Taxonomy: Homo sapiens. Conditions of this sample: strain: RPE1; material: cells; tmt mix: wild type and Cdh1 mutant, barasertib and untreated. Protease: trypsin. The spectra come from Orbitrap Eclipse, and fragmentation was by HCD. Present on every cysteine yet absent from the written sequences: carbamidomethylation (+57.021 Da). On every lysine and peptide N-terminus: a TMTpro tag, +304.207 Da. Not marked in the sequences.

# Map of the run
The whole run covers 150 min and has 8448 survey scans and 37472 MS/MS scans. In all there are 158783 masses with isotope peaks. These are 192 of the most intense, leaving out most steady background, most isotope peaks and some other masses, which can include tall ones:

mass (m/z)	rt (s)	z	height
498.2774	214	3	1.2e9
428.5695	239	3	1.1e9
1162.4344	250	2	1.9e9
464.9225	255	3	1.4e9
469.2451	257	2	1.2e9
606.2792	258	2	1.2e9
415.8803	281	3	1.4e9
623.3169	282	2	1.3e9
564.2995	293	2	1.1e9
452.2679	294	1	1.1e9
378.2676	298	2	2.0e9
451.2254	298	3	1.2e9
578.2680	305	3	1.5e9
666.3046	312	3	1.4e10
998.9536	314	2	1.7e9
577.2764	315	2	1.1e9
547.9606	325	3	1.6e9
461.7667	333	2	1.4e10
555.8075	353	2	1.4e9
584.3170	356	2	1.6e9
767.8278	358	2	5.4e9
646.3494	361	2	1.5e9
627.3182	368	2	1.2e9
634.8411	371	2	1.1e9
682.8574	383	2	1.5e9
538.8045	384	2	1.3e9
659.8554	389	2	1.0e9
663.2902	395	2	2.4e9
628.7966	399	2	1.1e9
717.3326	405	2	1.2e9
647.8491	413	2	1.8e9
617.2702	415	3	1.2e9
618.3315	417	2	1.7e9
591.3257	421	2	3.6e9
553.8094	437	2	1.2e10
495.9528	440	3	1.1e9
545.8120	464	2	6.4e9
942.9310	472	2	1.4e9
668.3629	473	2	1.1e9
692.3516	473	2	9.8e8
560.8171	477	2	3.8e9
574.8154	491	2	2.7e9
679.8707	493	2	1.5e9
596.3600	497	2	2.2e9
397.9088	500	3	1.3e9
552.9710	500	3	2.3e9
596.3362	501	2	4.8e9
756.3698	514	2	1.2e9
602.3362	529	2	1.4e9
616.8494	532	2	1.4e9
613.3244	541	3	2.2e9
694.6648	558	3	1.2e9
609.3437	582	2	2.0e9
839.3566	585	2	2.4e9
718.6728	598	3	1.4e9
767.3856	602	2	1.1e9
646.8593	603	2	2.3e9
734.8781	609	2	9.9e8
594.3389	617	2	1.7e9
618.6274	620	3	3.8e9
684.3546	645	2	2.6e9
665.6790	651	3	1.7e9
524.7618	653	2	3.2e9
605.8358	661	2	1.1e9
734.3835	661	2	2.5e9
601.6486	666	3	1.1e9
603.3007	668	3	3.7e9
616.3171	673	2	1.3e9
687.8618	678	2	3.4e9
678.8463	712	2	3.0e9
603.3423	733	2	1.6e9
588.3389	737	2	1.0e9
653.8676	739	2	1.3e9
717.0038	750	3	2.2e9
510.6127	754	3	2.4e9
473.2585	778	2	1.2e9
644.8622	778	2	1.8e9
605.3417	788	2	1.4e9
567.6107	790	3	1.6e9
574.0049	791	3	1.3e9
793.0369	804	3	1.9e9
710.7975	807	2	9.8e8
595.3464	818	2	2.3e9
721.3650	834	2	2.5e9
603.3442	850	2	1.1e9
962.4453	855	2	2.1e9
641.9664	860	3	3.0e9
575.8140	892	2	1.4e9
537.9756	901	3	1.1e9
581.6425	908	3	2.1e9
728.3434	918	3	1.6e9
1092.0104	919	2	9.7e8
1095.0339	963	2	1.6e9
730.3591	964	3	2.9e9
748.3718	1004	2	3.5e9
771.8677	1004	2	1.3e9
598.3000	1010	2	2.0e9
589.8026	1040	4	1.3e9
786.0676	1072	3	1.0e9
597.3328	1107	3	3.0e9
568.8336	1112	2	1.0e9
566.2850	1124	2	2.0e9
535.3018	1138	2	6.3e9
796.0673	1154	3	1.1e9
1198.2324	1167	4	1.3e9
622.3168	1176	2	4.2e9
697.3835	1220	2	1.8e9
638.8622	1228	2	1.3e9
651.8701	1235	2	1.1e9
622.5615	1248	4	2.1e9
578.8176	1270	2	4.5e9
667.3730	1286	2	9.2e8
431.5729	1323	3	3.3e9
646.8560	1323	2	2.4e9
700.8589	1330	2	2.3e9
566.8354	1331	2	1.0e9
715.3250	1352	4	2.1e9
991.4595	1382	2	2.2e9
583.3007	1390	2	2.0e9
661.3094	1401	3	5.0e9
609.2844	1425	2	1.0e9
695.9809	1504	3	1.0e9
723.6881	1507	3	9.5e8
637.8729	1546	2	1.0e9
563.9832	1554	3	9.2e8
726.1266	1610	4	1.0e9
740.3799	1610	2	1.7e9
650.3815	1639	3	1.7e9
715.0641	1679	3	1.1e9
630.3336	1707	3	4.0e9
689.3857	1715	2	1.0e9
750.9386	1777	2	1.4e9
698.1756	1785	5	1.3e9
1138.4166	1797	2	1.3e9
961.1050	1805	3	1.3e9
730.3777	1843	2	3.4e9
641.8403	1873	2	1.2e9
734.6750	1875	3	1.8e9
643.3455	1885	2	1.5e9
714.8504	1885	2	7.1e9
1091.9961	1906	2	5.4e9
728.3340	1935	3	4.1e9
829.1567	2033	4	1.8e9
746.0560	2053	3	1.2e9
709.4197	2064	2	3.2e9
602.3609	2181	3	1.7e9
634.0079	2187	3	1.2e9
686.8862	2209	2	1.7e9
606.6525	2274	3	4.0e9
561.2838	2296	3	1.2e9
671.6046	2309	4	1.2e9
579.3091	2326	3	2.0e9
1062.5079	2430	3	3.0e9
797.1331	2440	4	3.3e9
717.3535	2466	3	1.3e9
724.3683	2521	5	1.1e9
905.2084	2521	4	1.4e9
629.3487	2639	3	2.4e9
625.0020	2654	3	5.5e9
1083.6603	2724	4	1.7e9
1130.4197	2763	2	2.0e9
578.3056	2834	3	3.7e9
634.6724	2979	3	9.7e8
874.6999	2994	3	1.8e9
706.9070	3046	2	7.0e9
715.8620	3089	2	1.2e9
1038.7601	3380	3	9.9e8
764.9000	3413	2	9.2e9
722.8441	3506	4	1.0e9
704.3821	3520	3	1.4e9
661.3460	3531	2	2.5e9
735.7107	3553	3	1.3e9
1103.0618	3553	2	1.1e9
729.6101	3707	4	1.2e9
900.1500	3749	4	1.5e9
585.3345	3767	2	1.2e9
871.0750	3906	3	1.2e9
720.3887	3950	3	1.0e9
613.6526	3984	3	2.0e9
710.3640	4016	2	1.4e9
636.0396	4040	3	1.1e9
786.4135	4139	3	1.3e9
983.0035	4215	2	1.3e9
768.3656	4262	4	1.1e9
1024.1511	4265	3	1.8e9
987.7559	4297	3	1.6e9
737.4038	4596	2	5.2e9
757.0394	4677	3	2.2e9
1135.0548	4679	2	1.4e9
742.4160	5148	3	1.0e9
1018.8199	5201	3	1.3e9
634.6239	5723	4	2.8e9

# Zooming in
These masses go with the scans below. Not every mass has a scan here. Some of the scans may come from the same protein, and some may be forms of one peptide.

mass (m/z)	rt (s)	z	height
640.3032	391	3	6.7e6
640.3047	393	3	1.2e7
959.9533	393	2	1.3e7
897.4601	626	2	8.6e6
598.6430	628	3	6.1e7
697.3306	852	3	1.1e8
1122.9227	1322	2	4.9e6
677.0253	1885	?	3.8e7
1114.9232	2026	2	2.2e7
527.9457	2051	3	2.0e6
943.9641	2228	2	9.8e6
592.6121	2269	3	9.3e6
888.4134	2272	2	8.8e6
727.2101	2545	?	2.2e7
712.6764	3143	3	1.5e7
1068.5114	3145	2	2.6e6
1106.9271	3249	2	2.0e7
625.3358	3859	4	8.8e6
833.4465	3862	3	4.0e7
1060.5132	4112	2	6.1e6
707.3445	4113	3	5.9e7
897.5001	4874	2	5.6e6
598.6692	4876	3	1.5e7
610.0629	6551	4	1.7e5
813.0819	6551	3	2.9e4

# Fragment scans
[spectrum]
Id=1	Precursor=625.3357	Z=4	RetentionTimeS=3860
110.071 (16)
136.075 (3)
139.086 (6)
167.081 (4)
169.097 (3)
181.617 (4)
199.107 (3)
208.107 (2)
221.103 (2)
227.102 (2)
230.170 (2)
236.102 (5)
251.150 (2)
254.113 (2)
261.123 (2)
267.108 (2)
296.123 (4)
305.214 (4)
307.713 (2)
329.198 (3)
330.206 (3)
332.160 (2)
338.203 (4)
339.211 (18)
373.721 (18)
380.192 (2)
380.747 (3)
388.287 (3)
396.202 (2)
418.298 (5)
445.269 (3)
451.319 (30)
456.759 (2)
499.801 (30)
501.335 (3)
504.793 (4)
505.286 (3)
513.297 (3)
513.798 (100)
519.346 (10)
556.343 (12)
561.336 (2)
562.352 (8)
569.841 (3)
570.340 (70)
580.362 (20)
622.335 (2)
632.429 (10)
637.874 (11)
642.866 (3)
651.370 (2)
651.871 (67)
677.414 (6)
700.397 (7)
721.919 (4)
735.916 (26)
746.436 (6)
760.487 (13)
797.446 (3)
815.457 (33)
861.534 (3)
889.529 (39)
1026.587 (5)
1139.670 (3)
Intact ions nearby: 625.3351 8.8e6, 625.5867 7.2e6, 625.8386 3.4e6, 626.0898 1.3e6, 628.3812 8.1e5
Proposed sequence: LTIQEHLYPAPSS[Phospho]PEK (very strong, 98%)
Protein: Protein FAM171A1 (FAM171A1, Q5VUB5)
Fragment assignments:
- immonium H, 110.071
- immonium Y, 136.075
- int. PA, 169.097
- int. PE-CO, 199.107
- int. PE, 227.102
- int. HL, 251.150
- int. YP, 261.123
- int. EH, 267.108
- intact tag, 305.214
- y_3-H2O(2+), 330.206
- int. YPA, 332.160
- y_3(2+), 339.211
- y_4-H3PO4(2+), 373.721
- int. EHL, 380.192
- b_1, 418.298
- y_1, 451.319
- b_2-H2O, 501.335
- b_6-H2O(2+), 504.793
- b_6-NH3(2+), 505.286
- b_6(2+), 513.798
- b_2, 519.346
- b_7-H2O(2+), 561.336
- y_2-H2O, 562.352
- b_7(2+), 570.340
- y_2, 580.362
- b_3, 632.429
- b_8-H2O(2+), 642.866
- b_8(2+), 651.871
- y_3, 677.414
- b_9(2+), 700.397
- b_10(2+), 735.916
- y_4-H3PO4, 746.436
- b_4, 760.487
- a_5, 861.534
- b_5, 889.529
- b_6, 1026.587
- b_7, 1139.670

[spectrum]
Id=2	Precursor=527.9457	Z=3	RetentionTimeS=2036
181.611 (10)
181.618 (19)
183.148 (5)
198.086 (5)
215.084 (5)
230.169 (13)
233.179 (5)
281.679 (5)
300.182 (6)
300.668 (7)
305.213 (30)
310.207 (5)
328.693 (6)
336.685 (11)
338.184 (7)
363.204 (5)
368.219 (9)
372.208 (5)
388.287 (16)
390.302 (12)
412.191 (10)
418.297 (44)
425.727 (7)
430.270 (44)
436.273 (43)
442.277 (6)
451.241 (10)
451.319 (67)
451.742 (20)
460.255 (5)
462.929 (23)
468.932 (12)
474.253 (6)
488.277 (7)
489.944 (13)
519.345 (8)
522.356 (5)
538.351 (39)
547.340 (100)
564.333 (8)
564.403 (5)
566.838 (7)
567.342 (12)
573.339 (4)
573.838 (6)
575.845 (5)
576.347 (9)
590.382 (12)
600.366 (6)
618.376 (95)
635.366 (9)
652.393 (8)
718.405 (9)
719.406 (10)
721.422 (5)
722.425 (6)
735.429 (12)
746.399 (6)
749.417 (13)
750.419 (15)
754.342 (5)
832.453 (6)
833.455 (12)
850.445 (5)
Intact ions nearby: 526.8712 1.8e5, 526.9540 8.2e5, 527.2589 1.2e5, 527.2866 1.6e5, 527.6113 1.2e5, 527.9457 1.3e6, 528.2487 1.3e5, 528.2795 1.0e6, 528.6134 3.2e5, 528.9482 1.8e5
Proposed sequence: LEAMT[Phospho]NSK (very strong, 99%)
Protein: Vinculin (VCL, P18206)
Fragment assignments:
- intact tag, 305.213
- y_4-H3PO4(2+), 368.219
- a_1, 390.302
- b_1, 418.297
- y_1, 451.319
- a_2, 519.345
- y_2, 538.351
- b_2, 547.340
- a_3, 590.382
- b_3-H2O, 600.366
- b_3, 618.376
- y_3-NH3, 635.366
- y_3, 652.393
- a_4, 721.422
- y_4-H3PO4, 735.429
- b_4, 749.417
- b_5-H3PO4, 832.453

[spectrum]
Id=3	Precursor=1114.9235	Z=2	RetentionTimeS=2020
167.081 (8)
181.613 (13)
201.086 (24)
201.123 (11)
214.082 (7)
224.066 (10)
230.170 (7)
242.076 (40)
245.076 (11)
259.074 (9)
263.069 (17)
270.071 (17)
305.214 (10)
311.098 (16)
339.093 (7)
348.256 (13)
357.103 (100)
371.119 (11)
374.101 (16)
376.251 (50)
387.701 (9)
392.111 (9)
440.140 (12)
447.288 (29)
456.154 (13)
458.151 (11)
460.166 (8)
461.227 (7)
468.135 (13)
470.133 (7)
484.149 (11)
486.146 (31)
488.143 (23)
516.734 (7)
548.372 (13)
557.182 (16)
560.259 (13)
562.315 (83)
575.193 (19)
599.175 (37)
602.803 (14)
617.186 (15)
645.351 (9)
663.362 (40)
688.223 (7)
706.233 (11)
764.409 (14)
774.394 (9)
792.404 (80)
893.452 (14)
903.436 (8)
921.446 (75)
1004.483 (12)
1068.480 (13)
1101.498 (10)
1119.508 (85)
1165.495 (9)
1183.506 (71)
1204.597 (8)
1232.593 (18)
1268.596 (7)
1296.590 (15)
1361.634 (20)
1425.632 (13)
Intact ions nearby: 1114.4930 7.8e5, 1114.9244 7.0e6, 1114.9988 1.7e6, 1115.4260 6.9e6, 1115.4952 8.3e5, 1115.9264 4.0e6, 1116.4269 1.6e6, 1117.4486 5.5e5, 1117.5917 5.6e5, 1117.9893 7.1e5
Proposed sequence: AADTEEM[Oxidation]DIEMDS[Phospho]GDEA (very strong, 99%)
Protein: Methyl-CpG-binding domain protein 2 (MBD2, Q9UBB5)
Fragment assignments:
- y_2-H2O, 201.086
- int. DE, 245.076
- int. M[Oxidation]D, 263.069
- intact tag, 305.214
- a_1, 348.256
- int. EM[Oxidation]D-H2O, 374.101
- b_1, 376.251
- int. EM[Oxidation]D, 392.111
- b_2, 447.288
- y_5-H3PO4, 460.166
- b_3, 562.315
- y_6-H3PO4, 575.193
- b_4-H2O, 645.351
- b_4, 663.362
- y_7-H3PO4, 706.233
- a_5, 764.409
- b_5-H2O, 774.394
- b_5, 792.404
- a_6, 893.452
- b_6-H2O, 903.436
- b_6, 921.446
- b_7-CH4SO, 1004.483
- b_7, 1068.480
- b_8-CH4SO, 1119.508
- b_8-H2O, 1165.495
- b_8, 1183.506
- b_9-CH4SO, 1232.593
- a_9, 1268.596
- b_9, 1296.590
- b_10-CH4SO, 1361.634
- b_10, 1425.632

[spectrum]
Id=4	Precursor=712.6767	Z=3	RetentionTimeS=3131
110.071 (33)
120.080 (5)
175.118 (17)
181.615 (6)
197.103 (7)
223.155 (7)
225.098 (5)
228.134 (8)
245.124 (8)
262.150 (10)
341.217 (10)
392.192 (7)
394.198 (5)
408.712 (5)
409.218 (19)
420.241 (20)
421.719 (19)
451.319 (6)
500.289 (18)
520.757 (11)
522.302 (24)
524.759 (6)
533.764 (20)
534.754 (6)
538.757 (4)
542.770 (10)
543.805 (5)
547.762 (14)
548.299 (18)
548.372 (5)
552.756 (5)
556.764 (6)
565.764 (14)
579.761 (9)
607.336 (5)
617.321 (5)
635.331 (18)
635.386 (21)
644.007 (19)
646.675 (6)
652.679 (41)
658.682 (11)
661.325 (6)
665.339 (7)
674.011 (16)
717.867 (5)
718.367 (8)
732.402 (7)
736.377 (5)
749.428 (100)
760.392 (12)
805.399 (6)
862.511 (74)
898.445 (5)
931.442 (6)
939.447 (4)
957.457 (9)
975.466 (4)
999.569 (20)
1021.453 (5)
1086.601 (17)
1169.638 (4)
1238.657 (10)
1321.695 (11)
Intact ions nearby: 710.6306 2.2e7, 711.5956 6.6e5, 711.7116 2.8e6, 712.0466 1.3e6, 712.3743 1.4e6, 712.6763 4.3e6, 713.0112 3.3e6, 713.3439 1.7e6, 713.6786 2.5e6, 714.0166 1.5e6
Proposed sequence: DQSTS[Phospho]M[Oxidation]SHINLLFSR (strong, 95%)
Protein: Protein FAM171A1 (FAM171A1, Q5VUB5)
Fragment assignments:
- immonium H, 110.071
- immonium F, 120.080
- y_1, 175.118
- int. SH-CO, 197.103
- int. SH, 225.098
- int. IN, 228.134
- y_2-NH3, 245.124
- y_2, 262.150
- int. INL, 341.217
- y_3-NH3, 392.192
- y_3, 409.218
- b_1, 420.241
- y_8(2+), 500.289
- y_4, 522.302
- y_9(2+), 543.805
- b_2, 548.299
- a_3, 607.336
- y_10(2+), 617.321
- b_3, 635.331
- y_5, 635.386
- b_4-H2O, 718.367
- y_6-NH3, 732.402
- b_4, 736.377
- y_6, 749.428
- b_5-H3PO4, 805.399
- y_7, 862.511
- y_8, 999.569
- y_9, 1086.601
- y_10-CH4SO, 1169.638

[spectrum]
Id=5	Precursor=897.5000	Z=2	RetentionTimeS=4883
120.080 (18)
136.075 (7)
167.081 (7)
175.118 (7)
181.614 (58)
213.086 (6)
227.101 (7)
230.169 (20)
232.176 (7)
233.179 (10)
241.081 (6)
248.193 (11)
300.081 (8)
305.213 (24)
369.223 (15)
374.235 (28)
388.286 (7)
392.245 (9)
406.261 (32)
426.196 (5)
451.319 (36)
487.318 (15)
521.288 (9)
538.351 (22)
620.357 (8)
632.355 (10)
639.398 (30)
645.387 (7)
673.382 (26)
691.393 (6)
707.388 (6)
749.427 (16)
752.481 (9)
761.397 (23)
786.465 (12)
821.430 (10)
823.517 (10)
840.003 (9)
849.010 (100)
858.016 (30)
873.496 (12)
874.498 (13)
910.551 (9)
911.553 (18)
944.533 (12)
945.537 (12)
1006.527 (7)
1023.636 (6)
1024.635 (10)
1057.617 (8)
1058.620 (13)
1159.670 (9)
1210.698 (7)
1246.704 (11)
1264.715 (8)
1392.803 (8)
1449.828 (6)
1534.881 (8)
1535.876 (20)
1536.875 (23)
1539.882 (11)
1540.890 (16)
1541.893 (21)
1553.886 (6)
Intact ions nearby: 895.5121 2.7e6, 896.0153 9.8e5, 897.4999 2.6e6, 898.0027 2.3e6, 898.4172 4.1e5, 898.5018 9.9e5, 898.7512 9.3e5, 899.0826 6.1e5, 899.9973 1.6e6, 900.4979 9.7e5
Proposed sequence: S[Phospho]LGEISALTSK (very strong, 99%)
Protein: Vinculin (VCL, P18206)
Fragment assignments:
- intact tag, 305.213
- y_1, 451.319
- b_2-H3PO4, 487.318
- y_2, 538.351
- y_3, 639.398
- b_4-H3PO4, 673.382
- y_4, 752.481
- b_5-H3PO4, 786.465
- y_5, 823.517
- b_6-H3PO4, 873.496
- b_6-H3PO4 13C, 874.498
- y_6, 910.551
- b_7-H3PO4, 944.533
- b_7-H3PO4 13C, 945.537
- y_7, 1023.636
- b_8-H3PO4, 1057.617

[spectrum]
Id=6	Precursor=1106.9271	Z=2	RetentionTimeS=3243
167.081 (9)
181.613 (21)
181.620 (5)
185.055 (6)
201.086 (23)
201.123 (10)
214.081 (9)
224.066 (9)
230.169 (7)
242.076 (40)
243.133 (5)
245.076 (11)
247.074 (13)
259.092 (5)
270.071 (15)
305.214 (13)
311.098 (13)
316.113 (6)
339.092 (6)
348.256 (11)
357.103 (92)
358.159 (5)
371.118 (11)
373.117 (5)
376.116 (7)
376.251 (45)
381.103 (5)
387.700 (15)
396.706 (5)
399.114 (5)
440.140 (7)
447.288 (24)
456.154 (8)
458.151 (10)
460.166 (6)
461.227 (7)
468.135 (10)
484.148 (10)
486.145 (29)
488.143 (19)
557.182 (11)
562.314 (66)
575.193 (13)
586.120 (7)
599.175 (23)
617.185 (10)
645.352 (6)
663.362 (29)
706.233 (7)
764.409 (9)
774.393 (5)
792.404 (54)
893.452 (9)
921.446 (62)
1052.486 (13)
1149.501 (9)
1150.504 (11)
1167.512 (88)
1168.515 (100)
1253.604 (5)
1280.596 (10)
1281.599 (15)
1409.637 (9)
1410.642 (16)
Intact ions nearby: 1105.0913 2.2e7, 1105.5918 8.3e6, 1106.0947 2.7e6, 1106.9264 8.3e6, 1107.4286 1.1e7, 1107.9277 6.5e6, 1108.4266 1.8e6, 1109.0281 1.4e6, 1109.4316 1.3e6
Relative to scan 3, this peptide measures about 15.99 Da lighter. The peaks in common include scan 3's b_1, b_2, b_3, b_4, b_5 and b_6. Shifted by that mass: scan 3's b_7 to 1052.486, b_8 to 1167.512, b_9 to 1280.596, b_10 to 1409.637.
Proposed sequence: AADTEEMDIEMDS[Phospho]GDEA (very strong, 99%)
Protein: Methyl-CpG-binding domain protein 2 (MBD2, Q9UBB5)
Fragment assignments:
- y_2-H2O, 201.086
- int. IE, 243.133
- int. DE, 245.076
- int. MD, 247.074
- int. EE, 259.092
- intact tag, 305.214
- y_3-H2O, 316.113
- a_1, 348.256
- int. DIE, 358.159
- int. EMD, 376.116
- b_1, 376.251
- b_2, 447.288
- y_5-H3PO4, 460.166
- b_3, 562.314
- y_6-H3PO4, 575.193
- b_4-H2O, 645.352
- b_4, 663.362
- y_7-H3PO4, 706.233
- a_5, 764.409
- b_5-H2O, 774.393
- b_5, 792.404
- a_6, 893.452
- b_6, 921.446
- b_7, 1052.486
- b_8-H2O, 1149.501
- b_8-H2O 13C, 1150.504
- b_8, 1167.512
- b_8 13C, 1168.515
- b_9, 1280.596
- b_9 13C, 1281.599
- b_10, 1409.637

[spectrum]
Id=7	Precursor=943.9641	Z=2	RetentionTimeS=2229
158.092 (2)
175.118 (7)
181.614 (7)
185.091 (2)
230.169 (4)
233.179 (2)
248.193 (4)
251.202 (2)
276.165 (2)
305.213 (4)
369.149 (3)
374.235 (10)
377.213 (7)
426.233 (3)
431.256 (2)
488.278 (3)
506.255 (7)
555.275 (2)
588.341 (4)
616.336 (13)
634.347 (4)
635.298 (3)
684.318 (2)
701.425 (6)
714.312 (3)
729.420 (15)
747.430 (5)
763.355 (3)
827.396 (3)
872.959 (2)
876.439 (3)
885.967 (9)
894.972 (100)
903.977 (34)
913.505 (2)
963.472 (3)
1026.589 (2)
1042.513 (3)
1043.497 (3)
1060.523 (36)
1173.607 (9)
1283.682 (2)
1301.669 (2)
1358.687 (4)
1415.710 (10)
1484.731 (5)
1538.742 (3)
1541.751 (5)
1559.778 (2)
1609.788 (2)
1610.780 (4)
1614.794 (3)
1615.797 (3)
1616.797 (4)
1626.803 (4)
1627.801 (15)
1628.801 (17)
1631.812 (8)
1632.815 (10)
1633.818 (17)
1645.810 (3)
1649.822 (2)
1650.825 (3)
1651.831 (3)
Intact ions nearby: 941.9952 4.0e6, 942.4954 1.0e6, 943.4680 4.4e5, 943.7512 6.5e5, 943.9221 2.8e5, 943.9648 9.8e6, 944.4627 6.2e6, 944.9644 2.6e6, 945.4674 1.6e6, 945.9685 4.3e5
Proposed sequence: S[Phospho]GGQLPSLQEETTR (very strong, 99%)
Protein: Protein FAM171A1 (FAM171A1, Q5VUB5)
Fragment assignments:
- y_1-NH3, 158.092
- y_1, 175.118
- int. PS, 185.091
- y_2, 276.165
- intact tag, 305.213
- y_3, 377.213
- int. QLPS, 426.233
- b_2-H3PO4, 431.256
- b_3-H3PO4, 488.278
- y_4, 506.255
- int. PSLQE, 555.275
- b_4-H3PO4, 616.336
- y_5, 635.298
- int. PSLQEE, 684.318
- b_4, 714.312
- b_5-H3PO4, 729.420
- y_6, 763.355
- b_5, 827.396
- y_7, 876.439
- precursor-H3PO4(2+), 894.972
- b_7-H3PO4, 913.505
- y_8, 963.472
- b_8-H3PO4, 1026.589
- y_9-H2O, 1042.513
- y_9-NH3, 1043.497
- y_9, 1060.523
- y_10, 1173.607
- b_10-H3PO4, 1283.682
- y_11, 1301.669
- y_12, 1358.687
- y_13, 1415.710

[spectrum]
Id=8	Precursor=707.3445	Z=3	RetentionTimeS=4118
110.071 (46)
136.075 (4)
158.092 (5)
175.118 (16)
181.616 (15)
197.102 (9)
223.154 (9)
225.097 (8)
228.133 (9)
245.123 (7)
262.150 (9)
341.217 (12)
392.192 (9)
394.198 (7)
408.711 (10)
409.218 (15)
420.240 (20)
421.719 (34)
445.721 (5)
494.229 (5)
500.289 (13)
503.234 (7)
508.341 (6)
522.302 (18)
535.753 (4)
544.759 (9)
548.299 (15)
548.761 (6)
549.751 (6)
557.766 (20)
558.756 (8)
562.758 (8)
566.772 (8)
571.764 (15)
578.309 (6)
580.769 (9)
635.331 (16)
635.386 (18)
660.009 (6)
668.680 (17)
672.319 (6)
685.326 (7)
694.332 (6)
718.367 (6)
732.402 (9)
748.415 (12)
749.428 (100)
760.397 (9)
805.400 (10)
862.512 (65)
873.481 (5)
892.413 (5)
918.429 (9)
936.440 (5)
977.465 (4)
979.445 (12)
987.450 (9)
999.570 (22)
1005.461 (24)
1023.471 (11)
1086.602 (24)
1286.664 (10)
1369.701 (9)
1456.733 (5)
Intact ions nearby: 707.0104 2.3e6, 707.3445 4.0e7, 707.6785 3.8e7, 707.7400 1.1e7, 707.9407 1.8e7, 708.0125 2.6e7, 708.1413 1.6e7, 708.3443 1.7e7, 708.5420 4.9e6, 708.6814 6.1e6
Relative to scan 4, this peptide measures about 16.00 Da lighter. Recurring here: that scan's y_3, y_4, y_5, y_6, y_7, y_8, y_8(2+) and y_9.
Proposed sequence: DQSTS[Phospho]MSHINLLFSR (moderate, 75%); alternatively DQST[Phospho]SMSHINLLFSR (very weak, 20%)
The site of the modification is ambiguous.
Protein: Protein FAM171A1 (FAM171A1, Q5VUB5)
Fragment assignments, taking the likeliest candidate:
- immonium H, 110.071
- y_1-NH3, 158.092
- y_1, 175.118
- int. SH-CO, 197.102
- int. SH, 225.097
- int. IN, 228.133
- y_2-NH3, 245.123
- y_2, 262.150
- int. INL, 341.217
- y_3-NH3, 392.192
- y_3, 409.218
- b_1, 420.240
- y_8(2+), 500.289
- y_4, 522.302
- b_2, 548.299
- b_8-H3PO4(2+), 580.769
- b_3, 635.331
- y_5, 635.386
- b_10-H3PO4(2+), 694.332
- b_4-H2O, 718.367
- y_6-NH3, 732.402
- y_6, 749.428
- b_5-H3PO4, 805.400
- y_7, 862.512
- b_6-H3PO4, 936.440
- y_8, 999.570
- b_7-H3PO4, 1023.471
- y_9, 1086.602
- y_11-H3PO4, 1286.664

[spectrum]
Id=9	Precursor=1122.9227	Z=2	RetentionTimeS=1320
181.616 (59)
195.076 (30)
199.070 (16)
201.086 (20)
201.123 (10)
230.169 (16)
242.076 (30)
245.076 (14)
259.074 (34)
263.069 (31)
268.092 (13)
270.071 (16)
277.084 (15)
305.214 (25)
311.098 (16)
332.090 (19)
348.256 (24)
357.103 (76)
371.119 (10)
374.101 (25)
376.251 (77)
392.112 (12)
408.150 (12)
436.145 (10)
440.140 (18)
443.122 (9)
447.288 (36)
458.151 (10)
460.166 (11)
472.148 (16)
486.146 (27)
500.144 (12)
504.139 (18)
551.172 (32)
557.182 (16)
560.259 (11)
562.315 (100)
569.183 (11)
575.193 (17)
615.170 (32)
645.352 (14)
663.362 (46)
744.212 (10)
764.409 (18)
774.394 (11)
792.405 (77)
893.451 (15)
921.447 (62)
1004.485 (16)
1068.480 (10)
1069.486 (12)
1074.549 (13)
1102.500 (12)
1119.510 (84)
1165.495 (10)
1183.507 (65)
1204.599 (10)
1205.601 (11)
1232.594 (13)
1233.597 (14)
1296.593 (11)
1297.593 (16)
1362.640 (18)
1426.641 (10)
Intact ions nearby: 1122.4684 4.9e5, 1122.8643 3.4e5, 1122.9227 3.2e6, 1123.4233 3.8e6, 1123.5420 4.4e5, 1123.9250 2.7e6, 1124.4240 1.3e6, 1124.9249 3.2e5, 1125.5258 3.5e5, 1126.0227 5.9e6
Relative to scan 3, the neutral mass is about 16.00 Da heavier. Recurring here: that scan's b_2, b_3, b_4, b_5, b_6, b_7, b_8 and b_9.
Proposed sequence: AADTEEM[Oxidation]DIEM[Oxidation]DS[Phospho]GDEA (very strong, 99%)
Protein: Methyl-CpG-binding domain protein 2 (MBD2, Q9UBB5)
Fragment assignments:
- y_2-H2O, 201.086
- intact tag, 305.214
- a_1, 348.256
- int. EM[Oxidation]D-H2O, 374.101
- b_1, 376.251
- int. EM[Oxidation]D, 392.112
- b_2, 447.288
- y_5-H3PO4, 460.166
- b_3, 562.315
- y_6-H3PO4, 575.193
- b_4-H2O, 645.352
- b_4, 663.362
- a_5, 764.409
- b_5-H2O, 774.394
- b_5, 792.405
- a_6, 893.451
- b_6, 921.447
- b_7-CH4SO, 1004.485
- b_7, 1068.480
- b_7 13C, 1069.486
- b_8-CH4SO, 1119.510
- b_8-H2O, 1165.495
- b_8, 1183.507
- b_9-CH4SO, 1232.594
- b_9-CH4SO 13C, 1233.597
- b_9, 1296.593
- b_9 13C, 1297.593

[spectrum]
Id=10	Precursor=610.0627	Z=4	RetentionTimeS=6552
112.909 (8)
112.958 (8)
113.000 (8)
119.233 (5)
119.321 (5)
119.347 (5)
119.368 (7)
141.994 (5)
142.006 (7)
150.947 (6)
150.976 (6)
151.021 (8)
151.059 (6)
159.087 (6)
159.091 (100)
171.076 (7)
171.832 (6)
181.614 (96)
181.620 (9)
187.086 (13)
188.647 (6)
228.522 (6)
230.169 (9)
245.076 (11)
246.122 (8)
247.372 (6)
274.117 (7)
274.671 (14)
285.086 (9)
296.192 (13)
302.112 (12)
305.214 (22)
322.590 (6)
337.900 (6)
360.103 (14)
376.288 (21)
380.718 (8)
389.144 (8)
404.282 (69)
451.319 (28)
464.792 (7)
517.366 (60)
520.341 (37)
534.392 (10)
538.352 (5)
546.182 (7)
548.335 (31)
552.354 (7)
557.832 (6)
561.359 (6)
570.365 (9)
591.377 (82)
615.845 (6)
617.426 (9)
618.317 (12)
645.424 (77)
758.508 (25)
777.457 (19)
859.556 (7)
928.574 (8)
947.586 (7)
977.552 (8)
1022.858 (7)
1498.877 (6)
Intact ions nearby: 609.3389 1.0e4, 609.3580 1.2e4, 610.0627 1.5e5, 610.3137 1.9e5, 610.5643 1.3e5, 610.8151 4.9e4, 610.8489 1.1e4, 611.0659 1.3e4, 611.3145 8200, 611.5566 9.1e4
Proposed sequence: VLQLTSWDEDAWAS[Phospho]K (very strong, 99%)
Protein: Vinculin (VCL, P18206)
Fragment assignments:
- immonium W, 159.091
- int. DE, 245.076
- int. SW-CO, 246.122
- int. SW, 274.117
- y_3-H3PO4(2+), 296.192
- int. WD, 302.112
- intact tag, 305.214
- int. DED, 360.103
- a_1, 376.288
- int. SWD, 389.144
- b_1, 404.282
- y_1, 451.319
- b_2, 517.366
- y_2-H3PO4, 520.341
- int. WDED, 546.182
- y_3-H3PO4, 591.377
- a_3, 617.426
- y_2, 618.317
- b_3, 645.424
- b_4, 758.508
- y_4-H3PO4, 777.457
- b_5, 859.556
- b_6-H2O, 928.574

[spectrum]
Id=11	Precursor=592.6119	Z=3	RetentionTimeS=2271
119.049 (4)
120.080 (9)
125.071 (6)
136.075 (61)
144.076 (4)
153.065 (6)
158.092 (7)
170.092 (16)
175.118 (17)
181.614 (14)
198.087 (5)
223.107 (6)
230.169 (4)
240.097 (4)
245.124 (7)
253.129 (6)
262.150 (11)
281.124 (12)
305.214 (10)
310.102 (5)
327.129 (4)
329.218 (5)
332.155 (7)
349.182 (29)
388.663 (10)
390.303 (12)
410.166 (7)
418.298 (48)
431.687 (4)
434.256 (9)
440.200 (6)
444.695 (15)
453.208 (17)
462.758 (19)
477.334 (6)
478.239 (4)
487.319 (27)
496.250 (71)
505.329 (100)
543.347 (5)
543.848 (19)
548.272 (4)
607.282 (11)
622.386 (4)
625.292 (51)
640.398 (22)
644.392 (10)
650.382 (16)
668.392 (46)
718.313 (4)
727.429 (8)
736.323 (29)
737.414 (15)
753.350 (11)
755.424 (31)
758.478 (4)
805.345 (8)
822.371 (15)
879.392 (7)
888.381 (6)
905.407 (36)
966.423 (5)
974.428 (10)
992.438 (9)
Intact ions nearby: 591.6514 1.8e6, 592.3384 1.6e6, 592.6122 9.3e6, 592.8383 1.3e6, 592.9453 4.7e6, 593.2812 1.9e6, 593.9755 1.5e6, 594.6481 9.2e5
Proposed sequence: LSYSTS[Phospho]QEFSSR (strong, 95%)
Protein: Protein FAM171A1 (FAM171A1, Q5VUB5)
Fragment assignments:
- immonium F, 120.080
- immonium Y, 136.075
- y_1-NH3, 158.092
- y_1, 175.118
- y_2-NH3, 245.124
- y_2, 262.150
- intact tag, 305.214
- y_3-NH3, 332.155
- y_3, 349.182
- a_1, 390.303
- b_1, 418.298
- a_2, 477.334
- y_4-H2O, 478.239
- b_2-H2O, 487.319
- y_4, 496.250
- b_2, 505.329
- y_5-H2O, 607.282
- y_5, 625.292
- a_3, 640.398
- b_3-H2O, 650.382
- b_3, 668.392
- a_4, 727.429
- y_6-NH3, 736.323
- b_4-H2O, 737.414
- y_6, 753.350
- b_4, 755.424
- y_7-H3PO4, 822.371

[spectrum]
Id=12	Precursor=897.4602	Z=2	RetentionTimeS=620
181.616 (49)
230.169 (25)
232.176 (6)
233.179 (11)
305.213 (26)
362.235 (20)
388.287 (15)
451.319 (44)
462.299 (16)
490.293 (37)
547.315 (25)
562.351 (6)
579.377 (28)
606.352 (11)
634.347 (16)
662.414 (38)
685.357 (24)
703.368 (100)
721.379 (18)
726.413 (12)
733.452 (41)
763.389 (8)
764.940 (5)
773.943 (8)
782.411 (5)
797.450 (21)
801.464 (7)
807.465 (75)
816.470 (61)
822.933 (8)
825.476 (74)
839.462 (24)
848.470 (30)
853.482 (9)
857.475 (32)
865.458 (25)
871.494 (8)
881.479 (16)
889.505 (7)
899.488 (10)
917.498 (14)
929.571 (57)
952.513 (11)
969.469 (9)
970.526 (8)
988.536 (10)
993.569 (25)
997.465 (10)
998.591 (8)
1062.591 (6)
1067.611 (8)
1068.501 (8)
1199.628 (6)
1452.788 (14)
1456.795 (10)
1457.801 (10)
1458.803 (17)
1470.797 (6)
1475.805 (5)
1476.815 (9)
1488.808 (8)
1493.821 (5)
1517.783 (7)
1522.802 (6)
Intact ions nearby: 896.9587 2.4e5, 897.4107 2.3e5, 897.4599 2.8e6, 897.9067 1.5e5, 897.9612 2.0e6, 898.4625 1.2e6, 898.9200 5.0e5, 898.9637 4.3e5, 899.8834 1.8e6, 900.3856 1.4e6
Proposed sequence: GQGSS[Phospho]PVAM[Oxidation]QK (very strong, 99%)
Protein: Vinculin (VCL, P18206)
Fragment assignments:
- intact tag, 305.213
- b_1, 362.235
- y_1, 451.319
- a_2, 462.299
- b_2, 490.293
- b_3, 547.315
- y_2-NH3, 562.351
- y_2, 579.377
- a_4, 606.352
- b_4, 634.347
- y_3-CH4SO, 662.414
- b_5-H3PO4, 703.368
- y_3, 726.413
- y_4-CH4SO, 733.452
- y_4, 797.450
- precursor-H3PO4(2+), 848.470
- precursor-CH4SO(2+), 865.458
- b_7-H3PO4, 899.488
- y_6-CH4SO, 929.571
- a_7, 969.469
- b_8-H3PO4, 970.526
- y_6, 993.569
- b_7, 997.465
- y_7-H3PO4, 1062.591
- b_8, 1068.501

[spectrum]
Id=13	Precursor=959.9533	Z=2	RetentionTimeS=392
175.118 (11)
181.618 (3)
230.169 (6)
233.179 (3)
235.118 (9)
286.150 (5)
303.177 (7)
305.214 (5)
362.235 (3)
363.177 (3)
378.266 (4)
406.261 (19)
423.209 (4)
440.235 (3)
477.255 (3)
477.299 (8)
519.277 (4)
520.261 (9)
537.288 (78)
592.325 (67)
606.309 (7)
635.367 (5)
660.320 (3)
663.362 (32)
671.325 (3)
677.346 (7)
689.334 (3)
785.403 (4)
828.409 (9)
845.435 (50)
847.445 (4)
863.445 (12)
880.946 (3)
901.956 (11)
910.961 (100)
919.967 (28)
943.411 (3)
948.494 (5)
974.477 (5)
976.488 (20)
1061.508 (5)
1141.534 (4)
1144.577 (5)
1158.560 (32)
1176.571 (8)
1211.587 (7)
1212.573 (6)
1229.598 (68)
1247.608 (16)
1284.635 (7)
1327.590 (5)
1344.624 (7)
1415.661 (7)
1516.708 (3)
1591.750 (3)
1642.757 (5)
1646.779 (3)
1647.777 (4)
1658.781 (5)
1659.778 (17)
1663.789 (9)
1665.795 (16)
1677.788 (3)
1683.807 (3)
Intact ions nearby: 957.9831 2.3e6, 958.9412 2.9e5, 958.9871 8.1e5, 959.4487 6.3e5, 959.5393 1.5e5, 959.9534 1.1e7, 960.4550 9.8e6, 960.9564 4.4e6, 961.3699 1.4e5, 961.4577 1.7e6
Proposed sequence: TADAPSEPAAS[Phospho]PHQR (very strong, 99%)
Protein: Protein FAM171A1 (FAM171A1, Q5VUB5)
Fragment assignments:
- y_1, 175.118
- int. PH, 235.118
- y_2-NH3, 286.150
- y_2, 303.177
- intact tag, 305.214
- int. PHQ, 363.177
- a_1, 378.266
- b_1, 406.261
- y_3-NH3, 423.209
- y_3, 440.235
- b_2, 477.299
- y_4-H2O, 519.277
- y_4-NH3, 520.261
- y_4, 537.288
- b_3, 592.325
- y_5-H3PO4, 606.309
- a_4, 635.367
- b_4, 663.362
- y_6-H3PO4, 677.346
- y_8-H3PO4, 845.435
- b_6, 847.445
- precursor-H3PO4(2+), 910.961
- y_8, 943.411
- a_7, 948.494
- y_9-H3PO4, 974.477
- b_7, 976.488
- y_10-H3PO4, 1061.508
- b_9, 1144.577
- y_11-H3PO4, 1158.560
- y_12-H3PO4, 1229.598
- b_11-H3PO4, 1284.635
- y_13-H3PO4, 1344.624
- y_14-H3PO4, 1415.661

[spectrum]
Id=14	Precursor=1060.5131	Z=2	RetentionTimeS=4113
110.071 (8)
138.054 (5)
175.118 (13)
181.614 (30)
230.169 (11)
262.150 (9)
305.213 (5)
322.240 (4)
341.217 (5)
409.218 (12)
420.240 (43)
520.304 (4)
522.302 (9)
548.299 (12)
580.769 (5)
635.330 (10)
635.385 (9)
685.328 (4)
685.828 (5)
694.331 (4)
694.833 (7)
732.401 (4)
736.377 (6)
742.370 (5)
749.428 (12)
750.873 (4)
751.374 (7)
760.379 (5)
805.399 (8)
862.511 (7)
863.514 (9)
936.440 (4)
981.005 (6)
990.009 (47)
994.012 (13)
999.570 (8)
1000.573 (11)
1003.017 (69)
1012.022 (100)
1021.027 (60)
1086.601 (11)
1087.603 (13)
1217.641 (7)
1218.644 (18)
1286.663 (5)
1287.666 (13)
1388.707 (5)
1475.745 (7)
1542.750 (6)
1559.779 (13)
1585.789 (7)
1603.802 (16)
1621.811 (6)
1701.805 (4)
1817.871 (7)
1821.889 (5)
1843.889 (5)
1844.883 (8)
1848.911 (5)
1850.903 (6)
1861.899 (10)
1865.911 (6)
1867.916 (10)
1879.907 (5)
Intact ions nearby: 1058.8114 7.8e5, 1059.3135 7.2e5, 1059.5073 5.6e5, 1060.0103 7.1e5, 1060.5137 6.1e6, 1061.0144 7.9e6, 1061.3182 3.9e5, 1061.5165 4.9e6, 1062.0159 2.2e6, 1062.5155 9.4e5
Compared with scan 4, this peptide measures about 16.00 Da lighter. The peaks in common include that scan's y_2, y_3, y_4, y_5, y_6, y_7, y_8 and y_9.
Proposed sequence: DQSTS[Phospho]MSHINLLFSR (very strong, 98%)
Protein: Protein FAM171A1 (FAM171A1, Q5VUB5)
Fragment assignments:
- immonium H, 110.071
- y_1, 175.118
- y_2, 262.150
- intact tag, 305.213
- int. INL, 341.217
- y_3, 409.218
- b_1, 420.240
- a_2, 520.304
- y_4, 522.302
- b_2, 548.299
- b_8-H3PO4(2+), 580.769
- b_3, 635.330
- y_5, 635.385
- b_10-H3PO4(2+), 694.331
- y_6-NH3, 732.401
- b_4, 736.377
- y_6, 749.428
- b_11-H3PO4(2+), 750.873
- b_11-H3PO4(2+) 13C, 751.374
- b_5-H3PO4, 805.399
- y_7, 862.511
- b_6-H3PO4, 936.440
- y_8, 999.570
- y_9, 1086.601
- y_9 13C, 1087.603
- y_10, 1217.641
- y_11-H3PO4, 1286.663

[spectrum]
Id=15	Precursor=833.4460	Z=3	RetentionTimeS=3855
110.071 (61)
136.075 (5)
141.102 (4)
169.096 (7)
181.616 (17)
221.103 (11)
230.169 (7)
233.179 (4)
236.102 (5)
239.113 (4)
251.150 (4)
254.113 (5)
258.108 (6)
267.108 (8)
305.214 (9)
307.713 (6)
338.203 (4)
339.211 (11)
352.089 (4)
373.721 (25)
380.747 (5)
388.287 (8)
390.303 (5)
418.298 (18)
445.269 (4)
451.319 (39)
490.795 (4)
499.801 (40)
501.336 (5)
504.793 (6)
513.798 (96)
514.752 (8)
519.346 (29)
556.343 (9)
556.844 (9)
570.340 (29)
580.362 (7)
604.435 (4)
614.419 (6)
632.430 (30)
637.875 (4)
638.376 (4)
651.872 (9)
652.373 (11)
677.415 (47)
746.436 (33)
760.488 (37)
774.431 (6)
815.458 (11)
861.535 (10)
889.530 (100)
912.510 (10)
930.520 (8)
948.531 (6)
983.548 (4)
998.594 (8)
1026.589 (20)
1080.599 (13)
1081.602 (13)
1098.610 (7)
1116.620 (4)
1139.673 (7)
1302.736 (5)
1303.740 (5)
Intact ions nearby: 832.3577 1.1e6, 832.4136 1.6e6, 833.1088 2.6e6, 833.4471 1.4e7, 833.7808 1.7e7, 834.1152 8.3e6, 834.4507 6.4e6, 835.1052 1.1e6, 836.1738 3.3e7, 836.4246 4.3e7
Same neutral mass as scan 1, at another charge and at about the same time. Recurring here: that scan's b_6(2+), b_7, b_7(2+), b_8(2+), y_1, y_2, y_3 and y_3(2+).
Proposed sequence: LTIQEHLYPAPSS[Phospho]PEK (very strong, 98%)
Protein: Protein FAM171A1 (FAM171A1, Q5VUB5)
Fragment assignments:
- immonium H, 110.071
- immonium Y, 136.075
- int. PA-CO, 141.102
- int. PA, 169.096
- int. EH-CO, 239.113
- int. HL, 251.150
- int. QE, 258.108
- int. EH, 267.108
- intact tag, 305.214
- y_3(2+), 339.211
- int. PSS[Phospho], 352.089
- y_4-H3PO4(2+), 373.721
- a_1, 390.303
- b_1, 418.298
- y_1, 451.319
- b_2-H2O, 501.336
- b_6-H2O(2+), 504.793
- b_6(2+), 513.798
- y_6(2+), 514.752
- b_2, 519.346
- b_7(2+), 570.340
- y_2, 580.362
- a_3, 604.435
- b_3-H2O, 614.419
- b_3, 632.430
- b_8(2+), 651.872
- b_8(2+) 13C, 652.373
- y_3, 677.415
- y_4-H3PO4, 746.436
- b_4, 760.488
- a_5, 861.535
- b_5, 889.530
- y_6-H3PO4, 930.520
- a_6, 998.594
- b_6, 1026.589
- y_8-H3PO4, 1098.610
- b_7, 1139.673
- b_8, 1302.736
- b_8 13C, 1303.740

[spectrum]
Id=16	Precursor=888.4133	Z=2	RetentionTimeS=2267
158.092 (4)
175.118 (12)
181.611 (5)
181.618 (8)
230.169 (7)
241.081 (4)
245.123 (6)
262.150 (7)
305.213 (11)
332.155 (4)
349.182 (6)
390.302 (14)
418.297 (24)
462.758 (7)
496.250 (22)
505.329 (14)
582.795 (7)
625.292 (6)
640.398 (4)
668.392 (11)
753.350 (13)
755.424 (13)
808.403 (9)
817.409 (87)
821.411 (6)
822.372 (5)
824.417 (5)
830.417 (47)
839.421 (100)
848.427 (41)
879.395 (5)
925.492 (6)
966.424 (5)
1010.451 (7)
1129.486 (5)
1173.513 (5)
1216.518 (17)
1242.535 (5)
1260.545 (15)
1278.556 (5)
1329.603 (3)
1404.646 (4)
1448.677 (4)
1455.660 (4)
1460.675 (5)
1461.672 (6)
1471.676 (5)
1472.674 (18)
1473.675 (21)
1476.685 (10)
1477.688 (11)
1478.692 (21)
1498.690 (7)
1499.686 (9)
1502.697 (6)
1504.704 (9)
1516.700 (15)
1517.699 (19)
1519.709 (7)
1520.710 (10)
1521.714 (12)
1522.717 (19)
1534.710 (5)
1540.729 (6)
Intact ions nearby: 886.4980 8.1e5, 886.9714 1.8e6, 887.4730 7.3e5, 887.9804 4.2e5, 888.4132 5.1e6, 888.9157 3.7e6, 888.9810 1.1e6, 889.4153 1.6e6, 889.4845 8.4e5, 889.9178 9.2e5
The same neutral mass as scan 11, in a different charge state and at about the same time. Shared peaks include scan 11's b_3, b_4, y_1, y_2, y_3, y_4, y_5 and y_6.
Proposed sequence: LSYSTS[Phospho]QEFSSR (strong, 95%)
Protein: Protein FAM171A1 (FAM171A1, Q5VUB5)
Fragment assignments:
- y_1-NH3, 158.092
- y_1, 175.118
- y_2-NH3, 245.123
- y_2, 262.150
- intact tag, 305.213
- y_3-NH3, 332.155
- y_3, 349.182
- a_1, 390.302
- b_1, 418.297
- y_4, 496.250
- b_2, 505.329
- y_5, 625.292
- a_3, 640.398
- b_3, 668.392
- y_6, 753.350
- b_4, 755.424
- y_7-H3PO4, 822.372
- precursor-H3PO4(2+), 839.421
- b_6-H3PO4, 925.492
- y_9-H3PO4, 1010.451
- y_10-H3PO4, 1173.513
- y_11-H3PO4, 1260.545

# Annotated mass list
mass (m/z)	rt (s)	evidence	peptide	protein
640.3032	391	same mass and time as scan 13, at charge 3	TADAPSEPAAS[Phospho]PHQR	FAM171A1
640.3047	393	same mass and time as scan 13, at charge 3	TADAPSEPAAS[Phospho]PHQR	FAM171A1
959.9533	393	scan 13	TADAPSEPAAS[Phospho]PHQR	FAM171A1
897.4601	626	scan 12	GQGSS[Phospho]PVAM[Oxidation]QK	VCL
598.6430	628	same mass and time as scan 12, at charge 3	GQGSS[Phospho]PVAM[Oxidation]QK	VCL
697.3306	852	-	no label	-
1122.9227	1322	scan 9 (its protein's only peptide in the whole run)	AADTEEM[Oxidation]DIEM[Oxidation]DS[Phospho]GDEA	MBD2 (rests on one peptide)
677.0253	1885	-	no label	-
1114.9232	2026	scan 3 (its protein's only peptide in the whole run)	AADTEEM[Oxidation]DIEMDS[Phospho]GDEA	MBD2 (rests on one peptide)
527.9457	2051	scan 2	LEAMT[Phospho]NSK	VCL
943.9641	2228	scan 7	S[Phospho]GGQLPSLQEETTR	FAM171A1
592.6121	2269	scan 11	LSYSTS[Phospho]QEFSSR	FAM171A1
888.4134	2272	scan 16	LSYSTS[Phospho]QEFSSR	FAM171A1
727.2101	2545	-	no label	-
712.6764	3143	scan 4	DQSTS[Phospho]M[Oxidation]SHINLLFSR	FAM171A1
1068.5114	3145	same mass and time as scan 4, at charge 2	DQSTS[Phospho]M[Oxidation]SHINLLFSR	FAM171A1
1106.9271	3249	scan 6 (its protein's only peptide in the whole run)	AADTEEMDIEMDS[Phospho]GDEA	MBD2 (rests on one peptide)
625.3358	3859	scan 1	LTIQEHLYPAPSS[Phospho]PEK	FAM171A1
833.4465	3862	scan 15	LTIQEHLYPAPSS[Phospho]PEK	FAM171A1
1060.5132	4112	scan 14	DQSTS[Phospho]MSHINLLFSR	FAM171A1
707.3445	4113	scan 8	DQSTS[Phospho]MSHINLLFSR (site uncertain)	FAM171A1
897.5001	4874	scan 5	S[Phospho]LGEISALTSK	VCL
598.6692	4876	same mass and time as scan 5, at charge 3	S[Phospho]LGEISALTSK	VCL
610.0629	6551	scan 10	VLQLTSWDEDAWAS[Phospho]K	VCL
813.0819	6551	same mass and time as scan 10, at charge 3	VLQLTSWDEDAWAS[Phospho]K	VCL

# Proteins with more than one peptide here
- Scans 1, 4, 7, 8, 11, 13, 14, 15 and 16: 5 peptides of Protein FAM171A1 (FAM171A1, Q5VUB5). These scans cover residues 354-368, 417-428, 513-528, 824-837 and 839-853 of its 890 residues.
- Scans 2, 5, 10 and 12: 4 peptides of Vinculin (VCL, P18206). These scans cover residues 247-261, 342-352, 374-381 and 434-444 of its 1134 residues.